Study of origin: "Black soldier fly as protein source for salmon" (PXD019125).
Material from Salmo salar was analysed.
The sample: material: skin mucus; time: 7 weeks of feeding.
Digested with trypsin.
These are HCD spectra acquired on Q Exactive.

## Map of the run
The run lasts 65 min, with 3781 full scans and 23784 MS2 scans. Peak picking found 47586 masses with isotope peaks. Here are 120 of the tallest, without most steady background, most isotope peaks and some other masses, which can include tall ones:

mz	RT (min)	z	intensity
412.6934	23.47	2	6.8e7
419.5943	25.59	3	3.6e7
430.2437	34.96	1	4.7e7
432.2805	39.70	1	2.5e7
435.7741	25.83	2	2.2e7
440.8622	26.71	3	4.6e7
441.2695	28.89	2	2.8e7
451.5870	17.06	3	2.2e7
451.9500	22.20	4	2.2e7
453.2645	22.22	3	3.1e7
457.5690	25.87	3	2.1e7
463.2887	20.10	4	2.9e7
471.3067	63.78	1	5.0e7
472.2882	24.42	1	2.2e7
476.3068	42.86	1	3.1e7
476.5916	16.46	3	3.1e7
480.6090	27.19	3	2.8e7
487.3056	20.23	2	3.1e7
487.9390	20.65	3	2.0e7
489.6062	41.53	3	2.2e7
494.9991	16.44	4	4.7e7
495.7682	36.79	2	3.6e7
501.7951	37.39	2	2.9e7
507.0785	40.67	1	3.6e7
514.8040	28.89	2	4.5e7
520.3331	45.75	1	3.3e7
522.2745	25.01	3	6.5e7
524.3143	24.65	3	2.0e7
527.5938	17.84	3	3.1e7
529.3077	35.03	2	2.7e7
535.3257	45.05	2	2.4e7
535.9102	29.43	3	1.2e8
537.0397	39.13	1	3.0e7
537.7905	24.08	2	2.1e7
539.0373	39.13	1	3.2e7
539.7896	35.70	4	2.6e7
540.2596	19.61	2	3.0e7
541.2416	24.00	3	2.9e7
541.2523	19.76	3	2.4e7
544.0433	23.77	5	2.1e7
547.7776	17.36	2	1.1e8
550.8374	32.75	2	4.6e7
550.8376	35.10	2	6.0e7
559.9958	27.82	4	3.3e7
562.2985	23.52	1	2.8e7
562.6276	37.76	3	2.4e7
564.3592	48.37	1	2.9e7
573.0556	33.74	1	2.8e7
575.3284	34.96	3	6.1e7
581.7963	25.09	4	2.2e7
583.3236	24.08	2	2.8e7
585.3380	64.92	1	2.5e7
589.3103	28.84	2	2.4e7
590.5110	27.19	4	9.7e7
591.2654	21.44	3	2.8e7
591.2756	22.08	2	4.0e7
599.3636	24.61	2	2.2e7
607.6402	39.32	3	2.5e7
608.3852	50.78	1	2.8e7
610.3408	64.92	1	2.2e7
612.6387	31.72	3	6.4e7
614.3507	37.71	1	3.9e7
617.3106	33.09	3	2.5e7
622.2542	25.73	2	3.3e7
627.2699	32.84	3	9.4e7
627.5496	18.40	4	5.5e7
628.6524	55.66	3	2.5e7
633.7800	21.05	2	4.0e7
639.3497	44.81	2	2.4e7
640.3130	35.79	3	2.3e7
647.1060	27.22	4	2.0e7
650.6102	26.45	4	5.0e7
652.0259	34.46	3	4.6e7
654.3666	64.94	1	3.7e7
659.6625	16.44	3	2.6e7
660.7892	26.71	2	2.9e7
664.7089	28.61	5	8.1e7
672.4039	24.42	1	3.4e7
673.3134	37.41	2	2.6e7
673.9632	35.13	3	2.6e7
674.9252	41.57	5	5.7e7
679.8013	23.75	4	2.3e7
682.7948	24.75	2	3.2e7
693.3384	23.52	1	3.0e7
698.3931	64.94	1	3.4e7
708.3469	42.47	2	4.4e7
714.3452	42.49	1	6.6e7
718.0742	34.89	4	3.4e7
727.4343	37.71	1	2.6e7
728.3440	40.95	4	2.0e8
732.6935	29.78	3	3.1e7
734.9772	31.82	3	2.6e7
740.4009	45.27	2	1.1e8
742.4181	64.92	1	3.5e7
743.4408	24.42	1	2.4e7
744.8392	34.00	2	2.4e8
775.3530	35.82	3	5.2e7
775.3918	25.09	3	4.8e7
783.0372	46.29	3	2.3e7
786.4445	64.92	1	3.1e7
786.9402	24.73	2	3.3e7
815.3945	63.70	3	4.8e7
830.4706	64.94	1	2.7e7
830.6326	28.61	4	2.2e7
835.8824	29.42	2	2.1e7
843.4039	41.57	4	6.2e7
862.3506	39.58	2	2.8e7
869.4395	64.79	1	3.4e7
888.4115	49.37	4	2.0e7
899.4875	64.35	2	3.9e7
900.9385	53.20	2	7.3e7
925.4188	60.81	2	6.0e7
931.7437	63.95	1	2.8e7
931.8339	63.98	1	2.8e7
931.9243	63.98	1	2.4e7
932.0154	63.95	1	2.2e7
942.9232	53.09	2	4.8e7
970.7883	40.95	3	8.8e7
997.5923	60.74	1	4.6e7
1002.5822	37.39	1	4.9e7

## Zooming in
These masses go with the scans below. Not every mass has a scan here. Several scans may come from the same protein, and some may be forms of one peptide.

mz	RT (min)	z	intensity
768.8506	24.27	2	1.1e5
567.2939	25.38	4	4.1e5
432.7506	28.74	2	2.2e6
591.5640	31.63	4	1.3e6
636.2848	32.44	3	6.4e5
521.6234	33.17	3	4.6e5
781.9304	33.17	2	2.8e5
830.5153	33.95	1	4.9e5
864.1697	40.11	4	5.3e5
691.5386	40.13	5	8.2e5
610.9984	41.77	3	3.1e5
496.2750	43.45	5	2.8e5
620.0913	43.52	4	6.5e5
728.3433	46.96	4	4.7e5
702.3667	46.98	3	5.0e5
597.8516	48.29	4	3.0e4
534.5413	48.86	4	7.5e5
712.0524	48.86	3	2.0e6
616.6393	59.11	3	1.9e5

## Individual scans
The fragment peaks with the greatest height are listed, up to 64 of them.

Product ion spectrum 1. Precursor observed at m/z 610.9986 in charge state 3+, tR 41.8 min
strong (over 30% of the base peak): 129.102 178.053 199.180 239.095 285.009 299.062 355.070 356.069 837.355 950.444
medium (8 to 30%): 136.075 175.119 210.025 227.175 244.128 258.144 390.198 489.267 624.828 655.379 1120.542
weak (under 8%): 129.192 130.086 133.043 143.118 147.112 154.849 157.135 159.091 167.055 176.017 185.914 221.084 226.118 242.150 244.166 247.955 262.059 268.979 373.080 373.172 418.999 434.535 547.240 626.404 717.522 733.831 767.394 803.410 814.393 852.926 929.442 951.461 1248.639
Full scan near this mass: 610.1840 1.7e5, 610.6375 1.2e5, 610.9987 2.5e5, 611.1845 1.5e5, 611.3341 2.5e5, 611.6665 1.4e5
ID: LIAGIDKGILGMC[Carbamidomethyl]VNEK (prob. 99%)
From: peptidylprolyl isomerase (FKB10, C0HBH7)
Fragment annotation: 147.112 [y1]; 390.198 [y3]; 489.267 [y4]; 837.355 [y7]; 950.444 [y8]; 1120.542 [y10]; 1248.639 [y11]; 624.828 [y11²⁺]; 767.394 [y14²⁺]; 227.175 [b2]; 129.102 [y1-H2O]; 130.086 [y1-NH3]; 258.144 [y2-H2O]; 373.172 [y3-NH3]; 199.180 [a2]; 242.150 [int(IAG)]; 133.043 [C(cam) immonium]

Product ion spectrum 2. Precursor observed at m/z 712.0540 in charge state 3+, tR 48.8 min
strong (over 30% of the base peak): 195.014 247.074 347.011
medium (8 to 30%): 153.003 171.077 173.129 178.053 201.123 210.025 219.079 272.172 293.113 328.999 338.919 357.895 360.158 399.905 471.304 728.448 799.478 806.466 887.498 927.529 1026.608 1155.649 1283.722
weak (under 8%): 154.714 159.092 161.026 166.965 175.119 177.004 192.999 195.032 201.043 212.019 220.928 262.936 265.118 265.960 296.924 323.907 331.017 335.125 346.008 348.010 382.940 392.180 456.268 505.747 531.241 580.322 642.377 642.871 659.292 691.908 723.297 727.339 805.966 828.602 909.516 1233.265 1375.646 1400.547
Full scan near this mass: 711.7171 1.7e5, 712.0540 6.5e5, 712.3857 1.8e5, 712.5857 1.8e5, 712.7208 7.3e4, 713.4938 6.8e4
ID: DMLYEVVKEVQAGSLAKPR as its M+1 isotope (prob. 99%)
From: Ribosomal protein (LOC106565120, A0A1S3L8Q9)
Fragment annotation: 175.119 [y1]; 272.172 [y2]; 471.304 [y4]; 728.448 [y7]; 799.478 [y8]; 927.529 [y9]; 1026.608 [y10]; 1155.649 [y11]; 642.377 [y12²⁺]; 691.908 [y13²⁺]; 805.966 [y15²⁺]; 887.498 [y16²⁺]; 247.074 [b2]; 360.158 [b3]; 909.516 [y9-H2O]; 219.079 [a2]; 392.180 [int(YEV)]; 806.466 [y15²⁺ M+1]

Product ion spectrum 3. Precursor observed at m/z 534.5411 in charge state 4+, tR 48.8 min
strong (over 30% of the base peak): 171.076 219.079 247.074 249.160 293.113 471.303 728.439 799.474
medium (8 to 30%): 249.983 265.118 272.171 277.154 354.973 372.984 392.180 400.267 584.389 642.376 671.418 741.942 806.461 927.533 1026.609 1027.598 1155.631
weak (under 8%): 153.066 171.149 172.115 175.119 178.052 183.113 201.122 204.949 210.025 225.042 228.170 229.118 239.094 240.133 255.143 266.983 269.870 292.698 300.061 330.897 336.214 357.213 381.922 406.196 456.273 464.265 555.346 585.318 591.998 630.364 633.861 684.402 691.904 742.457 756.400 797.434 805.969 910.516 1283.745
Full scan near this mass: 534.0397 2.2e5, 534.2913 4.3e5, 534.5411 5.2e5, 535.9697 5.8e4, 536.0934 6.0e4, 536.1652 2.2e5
ID: DMLYEVVKEVQAGSLAKPR as its M+2 isotope (prob. 99%)
From: Ribosomal protein (LOC106565120, A0A1S3L8Q9)
Fragment annotation: 175.119 [y1]; 272.171 [y2]; 400.267 [y3]; 471.303 [y4]; 584.389 [y5]; 292.698 [y5²⁺]; 671.418 [y6]; 336.214 [y6²⁺]; 728.439 [y7]; 799.474 [y8]; 927.533 [y9]; 464.265 [y9²⁺]; 1026.609 [y10]; 1155.631 [y11]; 1283.745 [y12]; 642.376 [y12²⁺]; 691.904 [y13²⁺]; 805.969 [y15²⁺]; 591.998 [y16³⁺]; 247.074 [b2]; 255.143 [y2-NH3]; 910.516 [y9-NH3]; 633.861 [y12-NH3²⁺]; 219.079 [a2]; 183.113 [int(SL-H2O)]; 201.122 [int(SL)]; 228.170 [int(VK)]; 229.118 [int(EV)]; 249.160 [int(LY-CO)]; 265.118 [int(YE-CO)]; 277.154 [int(LY)]; 293.113 [int(YE)]; 357.213 [int(VKE)]; 392.180 [int(YEV)]; 406.196 [int(LYE)]

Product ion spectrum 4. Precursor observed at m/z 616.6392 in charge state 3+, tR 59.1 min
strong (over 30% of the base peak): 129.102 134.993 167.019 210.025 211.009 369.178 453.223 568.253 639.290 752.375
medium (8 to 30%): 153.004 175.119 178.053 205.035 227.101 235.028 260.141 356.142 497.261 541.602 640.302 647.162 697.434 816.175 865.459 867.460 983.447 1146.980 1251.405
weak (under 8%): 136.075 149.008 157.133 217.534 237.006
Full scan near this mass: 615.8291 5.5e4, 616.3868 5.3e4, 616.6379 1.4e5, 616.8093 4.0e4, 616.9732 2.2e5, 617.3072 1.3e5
ID: MKPGVDPEEIIADMFR (prob. 90%)
From: peptidylprolyl isomerase (FKB10, C0HBH7)
Fragment annotation: 175.119 [y1]; 453.223 [y3]; 568.253 [y4]; 639.290 [y5]; 752.375 [y6]; 865.459 [y7]; 260.141 [b2]; 983.447 [b9]; 356.142 [int(PEE)]; 369.178 [int(PGVD)]

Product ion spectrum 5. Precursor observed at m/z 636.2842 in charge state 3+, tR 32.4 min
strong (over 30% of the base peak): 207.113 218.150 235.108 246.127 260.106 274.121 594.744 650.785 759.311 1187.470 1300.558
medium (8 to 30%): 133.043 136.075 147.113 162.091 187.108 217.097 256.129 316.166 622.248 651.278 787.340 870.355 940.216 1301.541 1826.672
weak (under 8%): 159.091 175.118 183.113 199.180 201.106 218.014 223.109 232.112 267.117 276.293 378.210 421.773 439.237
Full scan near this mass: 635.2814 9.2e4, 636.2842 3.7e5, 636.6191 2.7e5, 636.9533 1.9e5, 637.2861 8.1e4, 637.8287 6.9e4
ID: FSVC[Carbamidomethyl]ILGDQQHC[Carbamidomethyl]DEAK (prob. 99%)
From: Ribosomal protein (LOC106565120, A0A1S3L8Q9)
Fragment annotation: 147.113 [y1]; 218.150 [y2]; 622.248 [y5]; 759.311 [y6]; 1187.470 [y10]; 1300.558 [y11]; 650.785 [y11²⁺]; 787.340 [y13²⁺]; 235.108 [b2]; 217.097 [b2-H2O]; 316.166 [b3-H2O]; 207.113 [a2]; 187.108 [int(SV)]; 232.112 [int(VC[Carbamidomethyl]-CO)]; 246.127 [int(C[Carbamidomethyl]I-CO)]; 260.106 [int(VC[Carbamidomethyl])]; 274.121 [int(C[Carbamidomethyl]I)]; 133.043 [C(cam) immonium]

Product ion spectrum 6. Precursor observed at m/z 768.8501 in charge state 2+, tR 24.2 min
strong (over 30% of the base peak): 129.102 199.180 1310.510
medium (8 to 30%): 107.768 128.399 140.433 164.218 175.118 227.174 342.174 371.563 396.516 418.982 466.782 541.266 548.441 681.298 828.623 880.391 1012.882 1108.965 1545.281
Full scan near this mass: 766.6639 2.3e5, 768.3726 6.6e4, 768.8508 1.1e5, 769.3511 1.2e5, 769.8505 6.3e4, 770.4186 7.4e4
ID: LIGEDEAQSSSGMGR (prob. 85%); or another sequence or form (prob. 15%)
From: ubiquitinyl hydrolase 1 (LOC106596382, A0A1S3QUT4)
Fragment annotation: 175.118 [y1]; 681.298 [y7]; 880.391 [y9]; 1310.510 [y13]; 227.174 [b2]; 199.180 [a2]

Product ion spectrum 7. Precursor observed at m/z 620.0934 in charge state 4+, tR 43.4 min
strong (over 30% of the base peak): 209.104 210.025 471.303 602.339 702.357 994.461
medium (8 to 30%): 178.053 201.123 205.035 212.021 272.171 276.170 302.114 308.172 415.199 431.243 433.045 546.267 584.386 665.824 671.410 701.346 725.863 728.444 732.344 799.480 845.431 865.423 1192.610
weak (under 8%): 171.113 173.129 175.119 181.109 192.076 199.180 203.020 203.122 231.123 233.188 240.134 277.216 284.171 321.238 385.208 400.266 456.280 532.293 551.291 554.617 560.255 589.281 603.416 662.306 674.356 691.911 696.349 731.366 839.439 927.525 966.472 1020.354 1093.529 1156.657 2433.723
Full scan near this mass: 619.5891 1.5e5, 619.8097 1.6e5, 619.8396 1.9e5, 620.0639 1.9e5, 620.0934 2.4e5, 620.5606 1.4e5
ID: VSRDMLYEVVKEVQAGSLAKPR as its M+2 isotope (prob. 99%)
From: Ribosomal protein (LOC106565120, A0A1S3L8Q9)
Fragment annotation: 175.119 [y1]; 272.171 [y2]; 400.266 [y3]; 471.303 [y4]; 584.386 [y5]; 671.410 [y6]; 728.444 [y7]; 799.480 [y8]; 927.525 [y9]; 691.911 [y13²⁺]; 589.281 [b5]; 702.357 [b6]; 865.423 [b7]; 994.461 [b8]; 1093.529 [b9]; 1192.610 [b10]; 966.472 [a8]; 456.280 [int(EVVK)]

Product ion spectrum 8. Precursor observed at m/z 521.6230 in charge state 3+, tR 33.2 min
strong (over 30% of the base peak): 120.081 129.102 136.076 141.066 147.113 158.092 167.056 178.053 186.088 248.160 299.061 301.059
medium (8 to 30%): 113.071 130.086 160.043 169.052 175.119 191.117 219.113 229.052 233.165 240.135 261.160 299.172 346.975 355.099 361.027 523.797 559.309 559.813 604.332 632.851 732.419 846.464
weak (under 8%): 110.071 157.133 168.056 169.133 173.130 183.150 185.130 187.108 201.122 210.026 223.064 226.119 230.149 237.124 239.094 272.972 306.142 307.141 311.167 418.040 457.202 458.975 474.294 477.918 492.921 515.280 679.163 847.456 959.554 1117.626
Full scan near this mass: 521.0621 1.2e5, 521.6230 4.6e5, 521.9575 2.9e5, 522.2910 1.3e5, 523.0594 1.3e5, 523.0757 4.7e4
ID: NALFASLNKGADITK (prob. 99%)
From: a variant or close relative of Adenylyl cyclase-associated protein (CAP1, B5X2E1)
Fragment annotation: 147.113 [y1]; 248.160 [y2]; 604.332 [y6]; 732.419 [y7]; 846.464 [y8]; 959.554 [y9]; 523.797 [y10²⁺]; 1117.626 [y11]; 559.309 [y11²⁺]; 632.851 [y12²⁺]; 186.088 [b2]; 299.172 [b3]; 129.102 [y1-H2O]; 130.086 [y1-NH3]; 230.149 [y2-H2O]; 515.280 [y10-NH3²⁺]; 158.092 [a2]; 120.081 [F immonium]; 559.813 [y11²⁺ M+1]

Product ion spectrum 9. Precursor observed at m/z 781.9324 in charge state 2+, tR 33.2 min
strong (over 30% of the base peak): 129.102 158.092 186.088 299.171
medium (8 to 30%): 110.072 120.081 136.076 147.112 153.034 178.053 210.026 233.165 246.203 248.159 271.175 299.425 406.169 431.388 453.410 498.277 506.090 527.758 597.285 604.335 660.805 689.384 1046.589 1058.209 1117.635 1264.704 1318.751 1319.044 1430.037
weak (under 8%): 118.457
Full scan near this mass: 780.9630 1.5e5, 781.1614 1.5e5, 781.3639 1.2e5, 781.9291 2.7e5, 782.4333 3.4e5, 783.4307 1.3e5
The same neutral mass as scan 8, in a different charge state and at about the same time. Recurring here: scan 8's b2, b3, y1, y2, y6 and y11.
ID: NALFASLNKGADITK (prob. 99%)
From: a variant or close relative of Adenylyl cyclase-associated protein (CAP1, B5X2E1)
Fragment annotation: 147.112 [y1]; 248.159 [y2]; 604.335 [y6]; 1046.589 [y10]; 1117.635 [y11]; 1264.704 [y12]; 689.384 [y13²⁺]; 186.088 [b2]; 299.171 [b3]; 129.102 [y1-H2O]; 158.092 [a2]; 271.175 [a3]; 120.081 [F immonium]

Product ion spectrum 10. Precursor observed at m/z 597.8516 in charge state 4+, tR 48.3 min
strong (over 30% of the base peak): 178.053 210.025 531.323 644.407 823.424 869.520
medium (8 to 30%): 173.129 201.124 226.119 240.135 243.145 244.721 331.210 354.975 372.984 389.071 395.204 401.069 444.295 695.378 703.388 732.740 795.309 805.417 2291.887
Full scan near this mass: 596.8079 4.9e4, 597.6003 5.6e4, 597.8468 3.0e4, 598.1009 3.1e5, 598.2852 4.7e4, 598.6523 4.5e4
ID: GIHSISIDLINKNIPQLSLVGR as its M+1 isotope (prob. 90%)
From: Apolipoprotein B-100 (LOC123723740, A0A1S3M8S7)
Fragment annotation: 331.210 [y3]; 444.295 [y4]; 531.323 [y5]; 644.407 [y6]; 869.520 [y8]; 395.204 [b4]; 823.424 [b8]; 703.388 [b13²⁺]; 805.417 [b8-H2O]; 173.129 [int(SI-CO)]; 201.124 [int(SI)]; 226.119 [int(PQ)]; 243.145 [int(NK)]

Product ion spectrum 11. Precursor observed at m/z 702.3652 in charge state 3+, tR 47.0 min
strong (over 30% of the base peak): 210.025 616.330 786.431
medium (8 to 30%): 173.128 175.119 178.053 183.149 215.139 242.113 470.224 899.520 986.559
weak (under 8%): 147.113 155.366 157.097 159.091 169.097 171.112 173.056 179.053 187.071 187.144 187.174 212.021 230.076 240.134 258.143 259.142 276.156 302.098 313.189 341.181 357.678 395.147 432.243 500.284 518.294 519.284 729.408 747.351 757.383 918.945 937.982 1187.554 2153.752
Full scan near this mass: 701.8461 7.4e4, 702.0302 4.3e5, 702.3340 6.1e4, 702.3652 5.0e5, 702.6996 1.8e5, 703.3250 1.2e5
ID: ELKFELGDGESLGLPSGVEK as its M+1 isotope (prob. 99%)
From: peptidylprolyl isomerase (FKBP4, B5X469)
Fragment annotation: 147.113 [y1]; 276.156 [y2]; 432.243 [y4]; 519.284 [y5]; 616.330 [y6]; 729.408 [y7]; 786.431 [y8]; 899.520 [y9]; 986.559 [y10]; 518.294 [b4]; 258.143 [y2-H2O]; 500.284 [b4-H2O]; 1187.554 [b11-H2O]; 215.139 [a2]; 157.097 [int(GV)]; 171.112 [int(LG)]; 173.056 [int(GD)]; 187.071 [int(GE)]; 230.076 [int(GDG)]; 242.113 [int(PSG)]; 302.098 [int(DGE)]; 341.181 [int(PSGV)]; 470.224 [int(PSGVE)]

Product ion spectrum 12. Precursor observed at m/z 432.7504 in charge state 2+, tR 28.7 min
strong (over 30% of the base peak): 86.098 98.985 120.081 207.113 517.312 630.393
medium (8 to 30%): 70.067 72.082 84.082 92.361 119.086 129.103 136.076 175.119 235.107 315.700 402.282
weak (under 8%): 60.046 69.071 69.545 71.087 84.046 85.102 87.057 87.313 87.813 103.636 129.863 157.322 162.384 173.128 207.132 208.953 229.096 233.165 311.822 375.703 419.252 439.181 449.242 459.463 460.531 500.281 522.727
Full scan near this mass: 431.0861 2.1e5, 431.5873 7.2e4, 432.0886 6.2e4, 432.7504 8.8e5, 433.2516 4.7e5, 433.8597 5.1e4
ID: none found

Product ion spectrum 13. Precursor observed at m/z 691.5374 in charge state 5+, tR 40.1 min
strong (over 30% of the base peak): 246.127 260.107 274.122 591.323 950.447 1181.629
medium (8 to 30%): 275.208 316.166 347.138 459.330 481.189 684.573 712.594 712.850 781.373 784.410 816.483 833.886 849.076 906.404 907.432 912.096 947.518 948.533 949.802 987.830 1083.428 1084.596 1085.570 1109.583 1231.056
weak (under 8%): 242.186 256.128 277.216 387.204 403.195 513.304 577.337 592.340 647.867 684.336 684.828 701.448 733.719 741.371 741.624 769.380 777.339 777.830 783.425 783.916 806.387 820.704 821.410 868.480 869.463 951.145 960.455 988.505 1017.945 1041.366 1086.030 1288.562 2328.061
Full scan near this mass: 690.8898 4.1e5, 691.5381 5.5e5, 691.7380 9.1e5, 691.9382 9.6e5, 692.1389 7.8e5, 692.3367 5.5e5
ID: FSVC[Carbamidomethyl]ILGDQQHC[Carbamidomethyl]DEAKAAELPHMDIEALKK (prob. 90%)
From: Ribosomal protein (LOC106565120, A0A1S3L8Q9)
Fragment annotation: 275.208 [y2]; 459.330 [y4]; 701.448 [y6]; 816.483 [y7]; 947.518 [y8]; 1084.596 [y9]; 1181.629 [y10]; 591.323 [y10²⁺]; 647.867 [y11²⁺]; 783.425 [y14²⁺]; 769.380 [y20³⁺]; 912.096 [y24³⁺]; 949.802 [y25³⁺]; 316.166 [b3-H2O]; 347.138 [int(SVC[Carbamidomethyl])]; 387.204 [int(C[Carbamidomethyl]IL)]; 481.189 [int(PHMD)]

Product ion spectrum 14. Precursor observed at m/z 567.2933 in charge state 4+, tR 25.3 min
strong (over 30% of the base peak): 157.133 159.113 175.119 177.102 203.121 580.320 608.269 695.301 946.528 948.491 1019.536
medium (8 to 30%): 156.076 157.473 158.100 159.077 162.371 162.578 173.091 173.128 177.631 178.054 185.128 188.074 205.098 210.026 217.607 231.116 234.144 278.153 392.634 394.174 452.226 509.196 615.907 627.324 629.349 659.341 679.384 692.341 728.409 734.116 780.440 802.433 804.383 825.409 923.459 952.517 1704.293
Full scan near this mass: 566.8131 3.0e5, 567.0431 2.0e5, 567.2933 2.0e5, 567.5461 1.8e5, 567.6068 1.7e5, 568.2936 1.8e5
ID: MVLKAEGADPTEATATVKYNR as its M+1 isotope (prob. 90%)
From: Apolipoprotein B-100 (LOC123723740, A0A1S3M8S7)
Fragment annotation: 175.119 [y1]; 452.226 [y3]; 580.320 [y4]; 679.384 [y5]; 780.440 [y6]; 952.517 [y8]; 627.324 [y11²⁺]; 231.116 [b2]; 203.121 [a2]

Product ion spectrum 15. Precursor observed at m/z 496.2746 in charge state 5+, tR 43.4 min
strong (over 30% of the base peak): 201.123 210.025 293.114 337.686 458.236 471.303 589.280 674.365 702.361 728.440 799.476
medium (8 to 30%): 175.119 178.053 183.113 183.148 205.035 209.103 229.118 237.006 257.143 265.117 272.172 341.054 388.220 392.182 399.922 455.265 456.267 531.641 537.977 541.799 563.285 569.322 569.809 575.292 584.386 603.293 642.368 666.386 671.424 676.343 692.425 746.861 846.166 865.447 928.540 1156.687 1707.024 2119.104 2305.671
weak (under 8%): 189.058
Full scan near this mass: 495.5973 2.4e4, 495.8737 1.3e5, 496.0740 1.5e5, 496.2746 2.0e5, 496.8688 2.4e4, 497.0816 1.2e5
ID: VSRDMLYEVVKEVQAGSLAKPR as its M+2 isotope (prob. 99%)
From: Ribosomal protein (LOC106565120, A0A1S3L8Q9)
Fragment annotation: 175.119 [y1]; 272.172 [y2]; 471.303 [y4]; 584.386 [y5]; 671.424 [y6]; 728.440 [y7]; 799.476 [y8]; 642.368 [y12²⁺]; 458.236 [b4]; 589.280 [b5]; 702.361 [b6]; 455.265 [y9-H2O²⁺]; 569.322 [y11-H2O²⁺]; 569.809 [y11-NH3²⁺]; 865.447 [b15-H2O²⁺]; 674.365 [a6]; 183.113 [int(SL-H2O)]; 201.123 [int(SL)]; 229.118 [int(EV)]; 265.117 [int(YE-CO)]; 293.114 [int(YE)]; 392.182 [int(YEV)]

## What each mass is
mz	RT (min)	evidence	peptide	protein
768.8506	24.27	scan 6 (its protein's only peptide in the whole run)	LIGEDEAQSSSGMGR	ubiquitinyl hydrolase 1 (A0A1S3QUT4) (rests on one peptide)
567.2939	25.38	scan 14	MVLKAEGADPTEATATVKYNR as its M+1 isotope	Apolipoprotein B-100 (A0A1S3M8S7)
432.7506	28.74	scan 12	unlabelled	-
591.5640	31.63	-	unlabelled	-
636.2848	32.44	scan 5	FSVC[Carbamidomethyl]ILGDQQHC[Carbamidomethyl]DEAK	Ribosomal protein (A0A1S3L8Q9)
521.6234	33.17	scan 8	NALFASLNKGADITK	a variant or close relative of CAP1
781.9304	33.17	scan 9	NALFASLNKGADITK	a variant or close relative of CAP1
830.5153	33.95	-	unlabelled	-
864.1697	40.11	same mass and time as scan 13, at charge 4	FSVC[Carbamidomethyl]ILGDQQHC[Carbamidomethyl]DEAKAAELPHMDIEALKK	Ribosomal protein (A0A1S3L8Q9)
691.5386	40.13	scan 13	FSVC[Carbamidomethyl]ILGDQQHC[Carbamidomethyl]DEAKAAELPHMDIEALKK	Ribosomal protein (A0A1S3L8Q9)
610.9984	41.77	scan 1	LIAGIDKGILGMC[Carbamidomethyl]VNEK	FKB10
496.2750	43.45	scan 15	VSRDMLYEVVKEVQAGSLAKPR as its M+2 isotope	Ribosomal protein (A0A1S3L8Q9)
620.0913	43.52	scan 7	VSRDMLYEVVKEVQAGSLAKPR as its M+2 isotope	Ribosomal protein (A0A1S3L8Q9)
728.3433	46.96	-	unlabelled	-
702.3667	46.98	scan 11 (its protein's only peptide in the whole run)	ELKFELGDGESLGLPSGVEK as its M+1 isotope	FKBP4 (rests on one peptide)
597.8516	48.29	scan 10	GIHSISIDLINKNIPQLSLVGR as its M+1 isotope	Apolipoprotein B-100 (A0A1S3M8S7)
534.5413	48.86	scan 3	DMLYEVVKEVQAGSLAKPR as its M+2 isotope	Ribosomal protein (A0A1S3L8Q9)
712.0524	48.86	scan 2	DMLYEVVKEVQAGSLAKPR as its M+1 isotope	Ribosomal protein (A0A1S3L8Q9)
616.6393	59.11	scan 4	MKPGVDPEEIIADMFR	FKB10

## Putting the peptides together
- Scans 1 and 4: 2 peptides of peptidylprolyl isomerase (FKB10, C0HBH7). These scans cover residues 80-96 and 518-533 of its 563 residues.
- Scans 2, 3, 5, 7, 13 and 15: 4 peptides of Ribosomal protein (LOC106565120, A0A1S3L8Q9). These scans cover residues 42-63 and 100-129 of its 254 residues.
- Scans 10 and 14: 2 peptides of Apolipoprotein B-100 (LOC123723740, A0A1S3M8S7). These scans cover residues 1012-1032 and 1065-1086 of its 3812 residues.